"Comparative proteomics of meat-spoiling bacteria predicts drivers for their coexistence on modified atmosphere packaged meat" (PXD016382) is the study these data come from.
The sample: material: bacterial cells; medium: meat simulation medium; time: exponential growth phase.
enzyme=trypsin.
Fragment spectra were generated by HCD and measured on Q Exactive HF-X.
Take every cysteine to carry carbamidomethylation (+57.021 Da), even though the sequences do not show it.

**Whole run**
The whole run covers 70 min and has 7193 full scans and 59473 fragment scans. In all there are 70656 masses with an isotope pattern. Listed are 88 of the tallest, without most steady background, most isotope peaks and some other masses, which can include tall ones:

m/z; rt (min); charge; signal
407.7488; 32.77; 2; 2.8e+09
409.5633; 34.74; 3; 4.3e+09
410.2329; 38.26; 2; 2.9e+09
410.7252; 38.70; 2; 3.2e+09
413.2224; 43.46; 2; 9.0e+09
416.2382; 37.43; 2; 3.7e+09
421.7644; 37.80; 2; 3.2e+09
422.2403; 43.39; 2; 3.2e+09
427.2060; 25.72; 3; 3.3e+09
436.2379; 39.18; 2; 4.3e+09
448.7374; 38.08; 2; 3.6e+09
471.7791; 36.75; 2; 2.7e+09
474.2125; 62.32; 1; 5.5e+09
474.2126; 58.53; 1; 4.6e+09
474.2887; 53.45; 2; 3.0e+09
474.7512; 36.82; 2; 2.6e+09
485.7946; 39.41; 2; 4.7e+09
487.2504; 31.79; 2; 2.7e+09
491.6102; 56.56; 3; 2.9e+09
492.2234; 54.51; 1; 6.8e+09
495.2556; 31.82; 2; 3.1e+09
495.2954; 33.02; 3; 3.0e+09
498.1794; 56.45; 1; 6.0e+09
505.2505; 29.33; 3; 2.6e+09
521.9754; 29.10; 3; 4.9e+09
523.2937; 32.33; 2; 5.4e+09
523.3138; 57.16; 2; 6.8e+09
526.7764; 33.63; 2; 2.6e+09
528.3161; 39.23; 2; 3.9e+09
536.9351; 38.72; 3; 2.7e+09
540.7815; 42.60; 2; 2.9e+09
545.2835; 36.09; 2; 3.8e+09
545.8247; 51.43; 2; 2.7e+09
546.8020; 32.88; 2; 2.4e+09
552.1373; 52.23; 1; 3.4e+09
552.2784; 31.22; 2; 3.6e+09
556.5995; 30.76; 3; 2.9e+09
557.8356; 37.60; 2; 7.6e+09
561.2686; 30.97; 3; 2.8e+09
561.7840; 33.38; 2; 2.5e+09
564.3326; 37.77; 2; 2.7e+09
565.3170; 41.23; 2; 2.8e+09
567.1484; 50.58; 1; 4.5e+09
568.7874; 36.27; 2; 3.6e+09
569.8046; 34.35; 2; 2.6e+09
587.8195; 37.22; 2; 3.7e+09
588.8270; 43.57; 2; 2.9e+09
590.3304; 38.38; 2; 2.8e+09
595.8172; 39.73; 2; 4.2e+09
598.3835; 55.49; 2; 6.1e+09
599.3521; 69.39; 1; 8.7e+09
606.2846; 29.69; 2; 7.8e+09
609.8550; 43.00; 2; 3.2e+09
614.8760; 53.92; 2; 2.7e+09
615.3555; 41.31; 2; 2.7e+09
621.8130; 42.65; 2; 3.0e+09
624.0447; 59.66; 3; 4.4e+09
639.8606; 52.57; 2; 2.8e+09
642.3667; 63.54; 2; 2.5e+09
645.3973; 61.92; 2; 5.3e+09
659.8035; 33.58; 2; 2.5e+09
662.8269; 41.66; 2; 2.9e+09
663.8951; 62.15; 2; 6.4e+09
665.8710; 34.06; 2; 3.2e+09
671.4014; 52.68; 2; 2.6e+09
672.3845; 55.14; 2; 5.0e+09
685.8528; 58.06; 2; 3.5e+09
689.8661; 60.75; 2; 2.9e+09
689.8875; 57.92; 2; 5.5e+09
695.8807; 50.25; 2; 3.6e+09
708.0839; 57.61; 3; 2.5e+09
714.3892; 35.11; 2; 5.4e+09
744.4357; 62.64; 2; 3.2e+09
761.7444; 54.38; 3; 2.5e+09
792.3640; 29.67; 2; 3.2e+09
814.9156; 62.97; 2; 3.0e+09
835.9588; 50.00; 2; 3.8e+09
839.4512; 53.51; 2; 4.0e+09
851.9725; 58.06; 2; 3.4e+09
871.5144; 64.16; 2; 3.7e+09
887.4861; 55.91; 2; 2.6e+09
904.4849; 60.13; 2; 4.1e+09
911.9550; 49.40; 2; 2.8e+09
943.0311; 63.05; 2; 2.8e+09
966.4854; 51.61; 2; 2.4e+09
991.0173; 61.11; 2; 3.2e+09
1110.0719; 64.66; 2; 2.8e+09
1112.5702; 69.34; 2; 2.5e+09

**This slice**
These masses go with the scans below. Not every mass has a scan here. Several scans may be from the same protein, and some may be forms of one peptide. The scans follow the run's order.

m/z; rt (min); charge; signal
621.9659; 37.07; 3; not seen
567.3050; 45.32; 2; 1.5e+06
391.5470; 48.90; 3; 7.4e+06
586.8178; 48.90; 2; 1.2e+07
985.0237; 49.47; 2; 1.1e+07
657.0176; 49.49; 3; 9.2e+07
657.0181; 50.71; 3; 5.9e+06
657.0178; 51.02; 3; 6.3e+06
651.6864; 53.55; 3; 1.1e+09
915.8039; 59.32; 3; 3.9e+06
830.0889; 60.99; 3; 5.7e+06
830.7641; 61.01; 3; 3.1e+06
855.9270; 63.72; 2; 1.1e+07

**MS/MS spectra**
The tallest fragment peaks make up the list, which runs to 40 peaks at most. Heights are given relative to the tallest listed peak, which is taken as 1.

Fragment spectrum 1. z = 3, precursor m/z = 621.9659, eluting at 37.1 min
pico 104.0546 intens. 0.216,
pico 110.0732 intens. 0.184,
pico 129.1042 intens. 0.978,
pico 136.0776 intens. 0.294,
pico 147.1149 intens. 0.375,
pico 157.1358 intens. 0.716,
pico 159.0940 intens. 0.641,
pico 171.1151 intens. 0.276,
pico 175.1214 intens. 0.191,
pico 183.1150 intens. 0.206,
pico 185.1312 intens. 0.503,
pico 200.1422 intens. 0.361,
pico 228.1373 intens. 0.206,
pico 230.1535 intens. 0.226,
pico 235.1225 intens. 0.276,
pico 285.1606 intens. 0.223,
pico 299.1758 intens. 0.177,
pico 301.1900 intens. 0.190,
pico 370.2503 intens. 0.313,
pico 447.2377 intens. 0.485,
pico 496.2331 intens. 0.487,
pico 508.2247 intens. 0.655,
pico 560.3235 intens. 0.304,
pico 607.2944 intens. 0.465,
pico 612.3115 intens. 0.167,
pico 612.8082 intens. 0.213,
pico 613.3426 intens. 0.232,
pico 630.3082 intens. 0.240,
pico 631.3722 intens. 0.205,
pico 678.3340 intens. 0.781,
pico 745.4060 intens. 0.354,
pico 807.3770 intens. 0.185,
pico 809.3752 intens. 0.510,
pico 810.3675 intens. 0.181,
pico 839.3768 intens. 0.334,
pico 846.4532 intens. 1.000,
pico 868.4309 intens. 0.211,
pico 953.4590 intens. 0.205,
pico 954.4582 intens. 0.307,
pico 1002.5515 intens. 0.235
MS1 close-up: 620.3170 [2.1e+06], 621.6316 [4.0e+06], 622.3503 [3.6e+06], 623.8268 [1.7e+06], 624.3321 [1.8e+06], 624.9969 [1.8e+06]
Plausible peptides: {"TKNPPNDTWMAVSCNK as its M+1 isotope": "90%"}
Source protein: UPF0637 protein CKN69_11950 (CKN69_11950, A0A2R8A169)
Peak identities: y1 +K at 147.1149; y4 +SCN at 508.2247; y5 +V at 607.2944; y6 +A at 678.3340; y7 +M at 809.3752; b2 +TK at 230.1535; b8 at 868.4309; y1-H2O at 129.1042; Imm-M at 104.0546; Imm-W at 159.0940

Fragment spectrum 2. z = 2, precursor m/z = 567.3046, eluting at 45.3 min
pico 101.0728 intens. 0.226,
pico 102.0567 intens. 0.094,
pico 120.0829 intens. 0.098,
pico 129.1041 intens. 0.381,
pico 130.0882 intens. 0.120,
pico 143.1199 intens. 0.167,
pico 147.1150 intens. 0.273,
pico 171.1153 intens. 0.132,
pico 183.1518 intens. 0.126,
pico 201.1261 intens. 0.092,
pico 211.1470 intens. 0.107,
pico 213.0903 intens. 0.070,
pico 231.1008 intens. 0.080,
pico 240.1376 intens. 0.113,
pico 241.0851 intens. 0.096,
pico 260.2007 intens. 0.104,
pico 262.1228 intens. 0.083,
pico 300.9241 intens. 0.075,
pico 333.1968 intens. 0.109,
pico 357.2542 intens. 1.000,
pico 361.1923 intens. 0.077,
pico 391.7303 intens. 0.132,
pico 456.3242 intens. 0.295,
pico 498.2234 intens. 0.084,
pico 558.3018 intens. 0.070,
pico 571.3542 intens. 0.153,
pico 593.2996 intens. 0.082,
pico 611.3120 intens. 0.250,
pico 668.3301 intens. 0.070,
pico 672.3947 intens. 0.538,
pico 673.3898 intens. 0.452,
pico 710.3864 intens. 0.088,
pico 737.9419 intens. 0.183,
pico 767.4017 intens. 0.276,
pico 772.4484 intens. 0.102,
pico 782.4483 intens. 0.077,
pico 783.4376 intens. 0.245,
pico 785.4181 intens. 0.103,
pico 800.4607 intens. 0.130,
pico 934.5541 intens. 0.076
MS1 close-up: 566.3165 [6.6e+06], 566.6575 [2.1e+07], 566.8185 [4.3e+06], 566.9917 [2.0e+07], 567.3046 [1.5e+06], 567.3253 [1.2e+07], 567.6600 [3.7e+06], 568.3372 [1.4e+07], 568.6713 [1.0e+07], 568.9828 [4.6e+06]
Plausible peptides: {"QLMADDSILK": "40%", "other": "60%"}
Source protein: UPF0637 protein CKN69_11950 (CKN69_11950, A0A2R8A169), if the peptide is right
Peak identities: y1 +K at 147.1150; y2 +L at 260.2007; y1-NH3 at 130.0882; a1 at 101.0728; precursor-H2O++ at 558.3018

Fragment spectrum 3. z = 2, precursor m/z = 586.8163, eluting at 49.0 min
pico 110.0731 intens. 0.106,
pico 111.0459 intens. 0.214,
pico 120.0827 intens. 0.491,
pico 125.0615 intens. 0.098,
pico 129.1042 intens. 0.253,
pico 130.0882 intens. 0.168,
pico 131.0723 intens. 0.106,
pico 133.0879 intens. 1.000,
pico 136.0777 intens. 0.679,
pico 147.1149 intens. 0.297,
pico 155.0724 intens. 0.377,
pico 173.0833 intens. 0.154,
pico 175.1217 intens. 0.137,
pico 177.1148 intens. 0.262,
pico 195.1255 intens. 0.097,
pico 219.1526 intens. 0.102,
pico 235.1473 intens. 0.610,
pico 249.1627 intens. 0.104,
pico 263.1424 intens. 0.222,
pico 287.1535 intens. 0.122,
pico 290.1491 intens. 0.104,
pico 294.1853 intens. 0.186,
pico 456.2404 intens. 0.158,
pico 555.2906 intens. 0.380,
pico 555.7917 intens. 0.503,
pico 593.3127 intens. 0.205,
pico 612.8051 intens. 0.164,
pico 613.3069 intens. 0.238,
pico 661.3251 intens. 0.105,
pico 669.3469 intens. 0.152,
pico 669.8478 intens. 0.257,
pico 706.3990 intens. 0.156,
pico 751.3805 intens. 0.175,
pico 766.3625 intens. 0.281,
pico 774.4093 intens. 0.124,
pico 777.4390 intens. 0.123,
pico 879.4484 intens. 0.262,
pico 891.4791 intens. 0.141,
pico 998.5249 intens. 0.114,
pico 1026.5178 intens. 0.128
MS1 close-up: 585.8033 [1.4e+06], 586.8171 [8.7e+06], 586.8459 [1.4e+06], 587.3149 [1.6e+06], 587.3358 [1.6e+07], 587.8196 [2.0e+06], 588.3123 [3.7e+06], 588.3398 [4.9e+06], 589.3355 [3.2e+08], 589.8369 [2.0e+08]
Plausible peptides: {"FREFGELFK": "90%"}
Source protein: UPF0637 protein CKN69_11950 (CKN69_11950, A0A2R8A169)
Peak identities: y1 +K at 147.1149; y2 +F at 294.1853; b6 at 766.3625; b7 +L at 879.4484; b8 +F at 1026.5178; y1-H2O at 129.1042; y1-NH3 at 130.0882; b2-NH3 at 287.1535; a8 at 998.5249; Imm-F at 120.0827

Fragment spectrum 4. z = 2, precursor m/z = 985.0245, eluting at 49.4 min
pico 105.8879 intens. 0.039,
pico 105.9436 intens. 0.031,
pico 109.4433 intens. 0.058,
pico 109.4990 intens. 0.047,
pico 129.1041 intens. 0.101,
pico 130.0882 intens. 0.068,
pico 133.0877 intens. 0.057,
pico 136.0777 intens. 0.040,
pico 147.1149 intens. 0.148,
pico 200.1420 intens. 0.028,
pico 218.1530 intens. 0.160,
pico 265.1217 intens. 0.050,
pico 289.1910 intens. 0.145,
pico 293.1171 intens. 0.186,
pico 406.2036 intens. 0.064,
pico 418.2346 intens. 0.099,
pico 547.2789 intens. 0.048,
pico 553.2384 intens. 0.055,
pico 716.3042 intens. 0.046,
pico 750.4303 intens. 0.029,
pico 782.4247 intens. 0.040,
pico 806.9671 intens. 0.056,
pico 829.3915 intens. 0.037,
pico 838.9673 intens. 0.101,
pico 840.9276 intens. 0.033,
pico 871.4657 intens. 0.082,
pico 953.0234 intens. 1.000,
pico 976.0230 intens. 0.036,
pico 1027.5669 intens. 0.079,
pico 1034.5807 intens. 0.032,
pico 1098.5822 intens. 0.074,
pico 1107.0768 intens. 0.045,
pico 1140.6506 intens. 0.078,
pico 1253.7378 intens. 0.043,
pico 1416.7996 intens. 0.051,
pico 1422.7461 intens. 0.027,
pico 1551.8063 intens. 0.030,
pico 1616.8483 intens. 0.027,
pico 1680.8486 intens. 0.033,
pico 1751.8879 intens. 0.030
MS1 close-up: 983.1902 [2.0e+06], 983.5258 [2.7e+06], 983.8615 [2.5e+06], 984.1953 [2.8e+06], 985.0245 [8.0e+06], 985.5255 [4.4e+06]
Plausible peptides: {"YEIM[Oxidation]YIIRPNIEEAAK": "99%"}
Source protein: Small ribosomal subunit protein bS6 (rpsF, A0A2R8A4M3)
Peak identities: y1 +K at 147.1149; y2 +A at 218.1530; y3 +A at 289.1910; y4 +E at 418.2346; y5 +E at 547.2789; y8 +PNI at 871.4657; y9 +R at 1027.5669; y10 +I at 1140.6506; y11 +I at 1253.7378; y12 +Y at 1416.7996; y13++ +M[Oxidation] at 782.4247; y14++ +I at 838.9673; b2 +YE at 293.1171; b3 +I at 406.2036; b4 +M[Oxidation] at 553.2384; b5 +Y at 716.3042; b6 +I at 829.3915; b8 +IR at 1098.5822; b12 at 1551.8063; b13 +E at 1680.8486; b13++ at 840.9276; b14 +A at 1751.8879; y1-H2O at 129.1041; y1-NH3 at 130.0882; y2-H2O at 200.1420; y14-CH4SO++ at 806.9671; b8-CH4SO at 1034.5807; b13-CH4SO at 1616.8483; a2 at 265.1217; precursor-CH4SO++ at 953.0234; precursor-H2O++ at 976.0230; Imm-Y at 136.0777

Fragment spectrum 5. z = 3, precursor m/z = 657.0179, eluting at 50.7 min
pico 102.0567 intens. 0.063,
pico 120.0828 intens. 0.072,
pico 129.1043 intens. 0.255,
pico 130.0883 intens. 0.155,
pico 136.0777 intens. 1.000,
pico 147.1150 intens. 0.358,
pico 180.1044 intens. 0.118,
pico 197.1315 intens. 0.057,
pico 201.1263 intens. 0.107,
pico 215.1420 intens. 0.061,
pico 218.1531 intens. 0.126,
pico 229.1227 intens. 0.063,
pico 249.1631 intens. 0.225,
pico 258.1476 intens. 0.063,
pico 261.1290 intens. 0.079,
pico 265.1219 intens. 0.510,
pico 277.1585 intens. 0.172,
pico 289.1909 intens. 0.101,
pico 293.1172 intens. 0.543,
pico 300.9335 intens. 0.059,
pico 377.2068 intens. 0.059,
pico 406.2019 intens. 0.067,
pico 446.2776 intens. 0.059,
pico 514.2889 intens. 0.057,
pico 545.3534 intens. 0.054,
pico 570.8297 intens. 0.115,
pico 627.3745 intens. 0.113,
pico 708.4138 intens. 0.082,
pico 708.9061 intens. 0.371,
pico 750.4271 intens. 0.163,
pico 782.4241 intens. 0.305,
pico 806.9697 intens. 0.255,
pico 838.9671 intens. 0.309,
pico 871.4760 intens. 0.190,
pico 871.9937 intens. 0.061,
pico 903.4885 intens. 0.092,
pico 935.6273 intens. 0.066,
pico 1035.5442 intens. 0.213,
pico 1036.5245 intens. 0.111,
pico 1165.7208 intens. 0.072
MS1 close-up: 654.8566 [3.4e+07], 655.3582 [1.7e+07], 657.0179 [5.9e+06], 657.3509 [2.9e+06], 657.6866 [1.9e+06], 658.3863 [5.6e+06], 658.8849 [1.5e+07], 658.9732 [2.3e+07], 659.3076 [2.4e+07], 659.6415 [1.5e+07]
Same neutral mass as scan 4, at another charge. Recurring here: that scan's b2, b3, y1, y2, y3, y13++ and y14++.
Plausible peptides: {"YEIM[Oxidation]YIIRPNIEEAAK": "99%"}
Source protein: Small ribosomal subunit protein bS6 (rpsF, A0A2R8A4M3)
Peak identities: y1 +K at 147.1150; y2 +A at 218.1531; y3 +A at 289.1909; y9++ at 514.2889; y10++ +I at 570.8297; y11++ +I at 627.3745; y12++ +Y at 708.9061; y13++ +M[Oxidation] at 782.4241; y14++ +I at 838.9671; y15++ +E at 903.4885; b2 +YE at 293.1172; b3 +I at 406.2019; y1-H2O at 129.1043; y1-NH3 at 130.0883; y2-NH3 at 201.1263; y13-CH4SO++ at 750.4271; y14-CH4SO++ at 806.9697; a2 at 265.1219; YI-CO internal at 249.1631; IM[Oxidation] internal at 261.1290; YI internal at 277.1585; Imm-E at 102.0567; Imm-Y at 136.0777

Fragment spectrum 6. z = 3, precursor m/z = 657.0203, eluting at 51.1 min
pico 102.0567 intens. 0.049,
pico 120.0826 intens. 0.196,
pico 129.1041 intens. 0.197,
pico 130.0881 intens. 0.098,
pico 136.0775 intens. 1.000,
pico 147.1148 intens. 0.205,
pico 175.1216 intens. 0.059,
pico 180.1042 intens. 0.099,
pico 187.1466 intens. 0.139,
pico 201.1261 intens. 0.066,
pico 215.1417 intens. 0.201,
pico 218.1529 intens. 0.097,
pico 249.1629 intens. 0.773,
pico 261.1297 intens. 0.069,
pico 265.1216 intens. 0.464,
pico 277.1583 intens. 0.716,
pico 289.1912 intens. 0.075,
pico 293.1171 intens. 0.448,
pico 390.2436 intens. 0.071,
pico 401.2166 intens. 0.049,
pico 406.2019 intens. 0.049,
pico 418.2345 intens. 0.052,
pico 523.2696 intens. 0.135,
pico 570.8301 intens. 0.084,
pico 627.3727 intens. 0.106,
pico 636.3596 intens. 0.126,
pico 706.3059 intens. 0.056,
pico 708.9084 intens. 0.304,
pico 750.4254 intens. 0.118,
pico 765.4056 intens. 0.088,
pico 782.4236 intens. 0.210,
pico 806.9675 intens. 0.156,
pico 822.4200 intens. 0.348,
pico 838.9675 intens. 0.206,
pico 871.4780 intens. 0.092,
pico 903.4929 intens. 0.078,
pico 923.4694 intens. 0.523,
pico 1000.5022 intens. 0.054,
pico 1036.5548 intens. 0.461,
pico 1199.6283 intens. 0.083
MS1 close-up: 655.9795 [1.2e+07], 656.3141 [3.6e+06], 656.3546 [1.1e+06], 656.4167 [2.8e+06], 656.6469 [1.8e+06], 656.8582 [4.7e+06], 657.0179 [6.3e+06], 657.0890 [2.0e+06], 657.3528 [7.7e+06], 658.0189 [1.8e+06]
The same neutral mass as scan 4, at another charge, but 2 min later. Shared peaks include scan 4's b2, b3, y1, y2, y3, y4, y13++ and y14++.
Plausible peptides: {"YEIM[Oxidation]YIIRPNIEEAAK": "99%"}
Source protein: Small ribosomal subunit protein bS6 (rpsF, A0A2R8A4M3)
Peak identities: y1 +K at 147.1148; y2 +A at 218.1529; y3 +A at 289.1912; y4 +E at 418.2345; y10++ at 570.8301; y11++ +I at 627.3727; y12++ +Y at 708.9084; y13++ +M[Oxidation] at 782.4236; y14++ +I at 838.9675; y15++ +E at 903.4929; b2 +YE at 293.1171; b3 +I at 406.2019; y1-H2O at 129.1041; y1-NH3 at 130.0881; y2-NH3 at 201.1261; y13-CH4SO++ at 750.4254; y14-CH4SO++ at 806.9675; a2 at 265.1216; IM[Oxidation] internal at 261.1297; Imm-E at 102.0567; Imm-Y at 136.0775
Likely co-fragmented peptide: IYLTGEISNFR, 2+, precursor 656.86. Ions: y1 at 175.1216; b2 at 277.1583; b3 at 390.2436; y4 at 523.2696; y5 at 636.3596; y7 at 822.4200; y8 at 923.4694; y9 at 1036.5548; y10 at 1199.6283

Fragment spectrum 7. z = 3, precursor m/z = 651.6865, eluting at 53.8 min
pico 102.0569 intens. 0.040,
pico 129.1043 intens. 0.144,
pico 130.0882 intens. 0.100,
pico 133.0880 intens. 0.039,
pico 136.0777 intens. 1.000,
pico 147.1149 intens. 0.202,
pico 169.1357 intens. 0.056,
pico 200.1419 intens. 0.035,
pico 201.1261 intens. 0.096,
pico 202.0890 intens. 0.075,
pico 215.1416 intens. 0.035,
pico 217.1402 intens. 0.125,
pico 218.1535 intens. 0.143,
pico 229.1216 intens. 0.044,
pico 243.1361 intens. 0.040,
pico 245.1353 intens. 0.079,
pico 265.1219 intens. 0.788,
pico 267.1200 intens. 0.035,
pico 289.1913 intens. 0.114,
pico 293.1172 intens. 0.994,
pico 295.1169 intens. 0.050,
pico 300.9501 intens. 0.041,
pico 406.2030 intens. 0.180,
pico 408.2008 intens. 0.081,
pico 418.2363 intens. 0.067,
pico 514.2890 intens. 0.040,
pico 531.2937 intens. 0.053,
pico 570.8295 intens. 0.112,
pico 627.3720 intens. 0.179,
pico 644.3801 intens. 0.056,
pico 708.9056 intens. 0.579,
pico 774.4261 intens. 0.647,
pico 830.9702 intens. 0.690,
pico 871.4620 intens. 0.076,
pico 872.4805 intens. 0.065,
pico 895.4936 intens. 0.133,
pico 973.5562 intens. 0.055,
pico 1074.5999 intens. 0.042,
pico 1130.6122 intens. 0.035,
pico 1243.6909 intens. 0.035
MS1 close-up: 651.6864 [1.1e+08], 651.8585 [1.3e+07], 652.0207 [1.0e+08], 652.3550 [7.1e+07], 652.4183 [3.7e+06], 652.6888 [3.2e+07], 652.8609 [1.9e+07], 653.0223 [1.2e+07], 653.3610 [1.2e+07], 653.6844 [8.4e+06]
Relative to scan 5, the neutral mass is about 15.99 Da lighter. The peaks in common include scan 5's b3, y1, y2, y3, y9++, y10++, y11++ and y12++. Shifted by that mass, divided by the ion's charge: that scan's y13++ to 774.4261, y14++ to 830.9702, y15++ to 895.4936.
Plausible peptides: {"YEIMYIIRPNIEEAAK": "99%"}
Source protein: Small ribosomal subunit protein bS6 (rpsF, A0A2R8A4M3)
Peak identities: y1 +K at 147.1149; y2 +A at 218.1535; y3 +A at 289.1913; y4 +E at 418.2363; y8 at 871.4620; y9++ +R at 514.2890; y10++ +I at 570.8295; y11++ +I at 627.3720; y12++ +Y at 708.9056; y13++ +M at 774.4261; y14++ +I at 830.9702; y15++ +E at 895.4936; b2 +YE at 293.1172; b3 +I at 406.2030; y1-H2O at 129.1043; y1-NH3 at 130.0882; y2-H2O at 200.1419; y2-NH3 at 201.1261; a2 at 265.1219; EI-CO internal at 215.1416; IM-CO internal at 217.1402; EI internal at 243.1361; IM internal at 245.1353; MY-CO internal at 267.1200; MY internal at 295.1169; IMY internal at 408.2008; Imm-E at 102.0569; Imm-Y at 136.0777

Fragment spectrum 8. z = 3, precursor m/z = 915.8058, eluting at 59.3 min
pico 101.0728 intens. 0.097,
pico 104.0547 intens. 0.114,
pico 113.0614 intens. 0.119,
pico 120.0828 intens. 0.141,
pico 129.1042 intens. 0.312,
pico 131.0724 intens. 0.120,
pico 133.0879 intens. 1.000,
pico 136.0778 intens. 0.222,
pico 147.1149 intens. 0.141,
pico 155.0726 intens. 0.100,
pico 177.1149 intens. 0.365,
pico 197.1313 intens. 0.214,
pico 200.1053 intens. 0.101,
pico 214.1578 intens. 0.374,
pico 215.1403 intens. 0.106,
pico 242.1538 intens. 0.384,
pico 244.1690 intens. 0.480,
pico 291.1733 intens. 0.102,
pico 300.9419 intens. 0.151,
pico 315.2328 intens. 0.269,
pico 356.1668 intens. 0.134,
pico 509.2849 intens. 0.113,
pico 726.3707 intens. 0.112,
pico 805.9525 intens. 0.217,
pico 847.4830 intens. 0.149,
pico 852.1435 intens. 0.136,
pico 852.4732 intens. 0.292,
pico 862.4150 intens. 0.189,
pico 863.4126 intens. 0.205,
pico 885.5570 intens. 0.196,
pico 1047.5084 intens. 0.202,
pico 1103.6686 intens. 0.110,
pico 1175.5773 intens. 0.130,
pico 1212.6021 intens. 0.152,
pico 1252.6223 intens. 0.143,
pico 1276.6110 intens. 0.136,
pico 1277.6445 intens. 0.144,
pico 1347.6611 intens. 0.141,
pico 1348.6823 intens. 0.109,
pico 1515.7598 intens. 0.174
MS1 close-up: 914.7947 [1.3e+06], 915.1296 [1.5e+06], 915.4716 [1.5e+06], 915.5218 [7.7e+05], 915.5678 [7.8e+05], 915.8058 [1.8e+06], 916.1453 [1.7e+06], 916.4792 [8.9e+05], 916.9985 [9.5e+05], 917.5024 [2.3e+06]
Plausible peptides: {"QLMADDSILKNPAATQMYMLNTFK as its M+1 isotope": "85%", "QLMADDSILKN[Deamidated]PAATQMYMLNTFK": "5%"}
The 1 Da shift has two readings: isotope or deamidation.
Source protein: UPF0637 protein CKN69_11950 (CKN69_11950, A0A2R8A169)
Peak identities under the best match: y1 +K at 147.1149; y4 +NTF at 509.2849; y8 at 1047.5084; y9 +Q at 1175.5773; y10 +T at 1276.6110; y11 +A at 1347.6611; y13 +PA at 1515.7598; b2 +QL at 242.1538; y1-H2O at 129.1042; b3-NH3 at 356.1668; b11-NH3 at 1212.6021; b14-NH3++ at 726.3707; a1 at 101.0728; a2 at 214.1578; Imm-M at 104.0547; Imm-F at 120.0828; Imm-Y at 136.0778

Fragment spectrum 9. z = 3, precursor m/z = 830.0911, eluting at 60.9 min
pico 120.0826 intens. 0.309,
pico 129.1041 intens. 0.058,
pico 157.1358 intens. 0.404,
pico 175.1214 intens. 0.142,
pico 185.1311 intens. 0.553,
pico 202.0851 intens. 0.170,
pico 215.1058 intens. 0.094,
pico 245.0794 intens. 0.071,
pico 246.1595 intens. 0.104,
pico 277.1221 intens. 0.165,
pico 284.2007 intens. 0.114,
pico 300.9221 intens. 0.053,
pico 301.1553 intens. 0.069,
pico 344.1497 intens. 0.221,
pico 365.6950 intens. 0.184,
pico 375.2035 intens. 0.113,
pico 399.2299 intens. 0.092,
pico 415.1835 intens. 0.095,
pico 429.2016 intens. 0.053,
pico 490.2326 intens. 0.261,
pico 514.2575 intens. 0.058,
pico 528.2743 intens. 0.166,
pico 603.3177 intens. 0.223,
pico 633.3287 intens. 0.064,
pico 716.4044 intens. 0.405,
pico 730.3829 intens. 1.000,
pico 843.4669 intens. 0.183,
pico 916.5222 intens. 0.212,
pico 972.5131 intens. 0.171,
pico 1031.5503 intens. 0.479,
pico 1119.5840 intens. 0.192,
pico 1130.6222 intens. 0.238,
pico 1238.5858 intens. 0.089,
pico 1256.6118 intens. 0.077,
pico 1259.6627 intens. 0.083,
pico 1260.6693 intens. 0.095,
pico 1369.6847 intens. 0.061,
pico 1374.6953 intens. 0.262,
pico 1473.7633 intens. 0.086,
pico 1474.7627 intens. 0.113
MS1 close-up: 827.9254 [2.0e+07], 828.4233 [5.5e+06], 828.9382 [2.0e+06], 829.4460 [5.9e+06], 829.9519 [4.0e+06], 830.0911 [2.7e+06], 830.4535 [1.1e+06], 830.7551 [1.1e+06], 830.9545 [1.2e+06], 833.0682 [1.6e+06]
Plausible peptides: {"SNVTFTKEDFSIFEIPTLEDR": "90%"}
Source protein: UPF0637 protein CKN69_11950 (CKN69_11950, A0A2R8A169)
Peak identities: y1 +R at 175.1214; y5 at 633.3287; y6 +P at 730.3829; y6++ at 365.6950; y7 +I at 843.4669; y8 +E at 972.5131; y9 +F at 1119.5840; b2 +SN at 202.0851; b3 +V at 301.1553; b12 at 1369.6847; b11-H2O at 1238.5858; Imm-F at 120.0826

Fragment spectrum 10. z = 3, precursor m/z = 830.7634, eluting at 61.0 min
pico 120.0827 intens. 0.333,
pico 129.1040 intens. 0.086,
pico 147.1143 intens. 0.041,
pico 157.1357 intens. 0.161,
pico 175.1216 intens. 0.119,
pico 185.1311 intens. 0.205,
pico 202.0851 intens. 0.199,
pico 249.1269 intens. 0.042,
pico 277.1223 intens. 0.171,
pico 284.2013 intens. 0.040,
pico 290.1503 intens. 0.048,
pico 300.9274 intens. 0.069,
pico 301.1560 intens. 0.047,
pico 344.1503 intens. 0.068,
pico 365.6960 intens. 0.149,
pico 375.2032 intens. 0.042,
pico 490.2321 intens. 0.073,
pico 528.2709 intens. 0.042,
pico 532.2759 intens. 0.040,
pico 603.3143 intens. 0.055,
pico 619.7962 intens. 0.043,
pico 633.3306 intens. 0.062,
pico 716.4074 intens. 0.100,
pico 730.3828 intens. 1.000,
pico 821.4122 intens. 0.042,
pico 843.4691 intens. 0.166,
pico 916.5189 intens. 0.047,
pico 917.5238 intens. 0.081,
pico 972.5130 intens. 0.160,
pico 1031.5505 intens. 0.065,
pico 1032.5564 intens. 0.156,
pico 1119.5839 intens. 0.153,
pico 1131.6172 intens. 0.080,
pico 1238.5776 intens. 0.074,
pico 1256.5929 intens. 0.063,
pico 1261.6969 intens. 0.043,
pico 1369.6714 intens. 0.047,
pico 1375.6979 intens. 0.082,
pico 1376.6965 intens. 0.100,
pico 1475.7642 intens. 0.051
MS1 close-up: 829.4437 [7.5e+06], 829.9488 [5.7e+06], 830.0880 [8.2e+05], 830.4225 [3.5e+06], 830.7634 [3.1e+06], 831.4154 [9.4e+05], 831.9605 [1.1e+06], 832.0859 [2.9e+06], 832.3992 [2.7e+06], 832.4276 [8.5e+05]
Plausible peptides: {"SNVTFTKEDFSIFEIPTLEDR as its M+2 isotope": "99%"}
Source protein: UPF0637 protein CKN69_11950 (CKN69_11950, A0A2R8A169)
Peak identities: y1 +R at 175.1216; y2 +D at 290.1503; y4 +LE at 532.2759; y5 +T at 633.3306; y6 +P at 730.3828; y6++ at 365.6960; y7 +I at 843.4691; y8 +E at 972.5130; y9 +F at 1119.5839; b2 +SN at 202.0851; b3 +V at 301.1560; b11 at 1256.5929; b12 +I at 1369.6714; b11-H2O at 1238.5776; b11-H2O++ at 619.7962; TF internal at 249.1269; FE internal at 277.1223; Imm-F at 120.0827

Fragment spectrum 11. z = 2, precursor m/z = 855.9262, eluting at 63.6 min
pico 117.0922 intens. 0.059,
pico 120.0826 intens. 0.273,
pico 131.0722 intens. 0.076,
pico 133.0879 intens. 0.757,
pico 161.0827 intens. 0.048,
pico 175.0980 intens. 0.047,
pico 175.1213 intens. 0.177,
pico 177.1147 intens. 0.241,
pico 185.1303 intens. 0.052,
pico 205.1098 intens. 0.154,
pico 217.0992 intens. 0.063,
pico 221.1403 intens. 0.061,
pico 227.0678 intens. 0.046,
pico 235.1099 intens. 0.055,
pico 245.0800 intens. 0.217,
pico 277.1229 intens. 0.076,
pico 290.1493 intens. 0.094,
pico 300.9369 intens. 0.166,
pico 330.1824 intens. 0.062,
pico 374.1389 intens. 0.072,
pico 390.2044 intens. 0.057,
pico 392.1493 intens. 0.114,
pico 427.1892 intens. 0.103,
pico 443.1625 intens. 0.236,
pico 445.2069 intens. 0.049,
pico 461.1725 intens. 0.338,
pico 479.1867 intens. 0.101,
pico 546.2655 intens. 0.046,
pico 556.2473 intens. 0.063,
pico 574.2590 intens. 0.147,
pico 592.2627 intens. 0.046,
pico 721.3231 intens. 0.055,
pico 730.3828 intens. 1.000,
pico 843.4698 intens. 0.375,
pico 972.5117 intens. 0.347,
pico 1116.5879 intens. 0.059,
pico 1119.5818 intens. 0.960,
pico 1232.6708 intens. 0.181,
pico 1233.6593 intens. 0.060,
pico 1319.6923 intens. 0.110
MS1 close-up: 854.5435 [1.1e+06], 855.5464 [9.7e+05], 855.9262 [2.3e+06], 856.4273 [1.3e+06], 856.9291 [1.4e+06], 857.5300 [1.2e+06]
Relative to scan 9, this peptide measures about 777.41 Da lighter. Shared peaks include scan 9's y1, y6, y7, y8 and y9. Moved by the same mass: that scan's b12 to 592.2627 (b5 here).
Plausible peptides: {"EDFSIFEIPTLEDR": "99%"}
Source protein: UPF0637 protein CKN69_11950 (CKN69_11950, A0A2R8A169)
Peak identities: y1 +R at 175.1213; y2 +D at 290.1493; y6 at 730.3828; y7 +I at 843.4698; y8 +E at 972.5117; y9 +F at 1119.5818; y10 +I at 1232.6708; y11 +S at 1319.6923; b2 +ED at 245.0800; b3 +F at 392.1493; b4 +S at 479.1867; b5 +I at 592.2627; b2-H2O at 227.0678; b3-H2O at 374.1389; b4-H2O at 461.1725; b5-H2O at 574.2590; b6-H2O at 721.3231; FS-H2O internal at 217.0992; FS internal at 235.1099; FE internal at 277.1229; IFE internal at 390.2044; Imm-F at 120.0826

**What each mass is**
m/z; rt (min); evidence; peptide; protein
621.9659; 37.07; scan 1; TKNPPNDTWMAVSCNK as its M+1 isotope; UPF0637 protein CKN69_11950 (A0A2R8A169)
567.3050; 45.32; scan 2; QLMADDSILK (only a guess); UPF0637 protein CKN69_11950 (A0A2R8A169), if the peptide is right
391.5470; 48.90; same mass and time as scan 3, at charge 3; FREFGELFK; UPF0637 protein CKN69_11950 (A0A2R8A169)
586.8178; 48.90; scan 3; FREFGELFK; UPF0637 protein CKN69_11950 (A0A2R8A169)
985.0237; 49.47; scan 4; YEIM[Oxidation]YIIRPNIEEAAK; rpsF
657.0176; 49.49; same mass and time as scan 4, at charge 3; YEIM[Oxidation]YIIRPNIEEAAK; rpsF
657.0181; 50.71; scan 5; YEIM[Oxidation]YIIRPNIEEAAK; rpsF
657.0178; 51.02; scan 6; YEIM[Oxidation]YIIRPNIEEAAK; rpsF
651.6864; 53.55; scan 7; YEIMYIIRPNIEEAAK; rpsF
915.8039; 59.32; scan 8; QLMADDSILKNPAATQMYMLNTFK as its M+1 isotope; UPF0637 protein CKN69_11950 (A0A2R8A169)
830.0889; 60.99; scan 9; SNVTFTKEDFSIFEIPTLEDR; UPF0637 protein CKN69_11950 (A0A2R8A169)
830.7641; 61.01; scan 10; SNVTFTKEDFSIFEIPTLEDR as its M+2 isotope; UPF0637 protein CKN69_11950 (A0A2R8A169)
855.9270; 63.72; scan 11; EDFSIFEIPTLEDR; UPF0637 protein CKN69_11950 (A0A2R8A169)

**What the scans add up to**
- Scans 1, 3, 8, 9, 10 and 11: 5 peptides of UPF0637 protein CKN69_11950 (CKN69_11950, A0A2R8A169). These scans cover residues 2-22, 34-42, 65-80 and 171-194 of its 211 residues. Scan 2 may belong here too.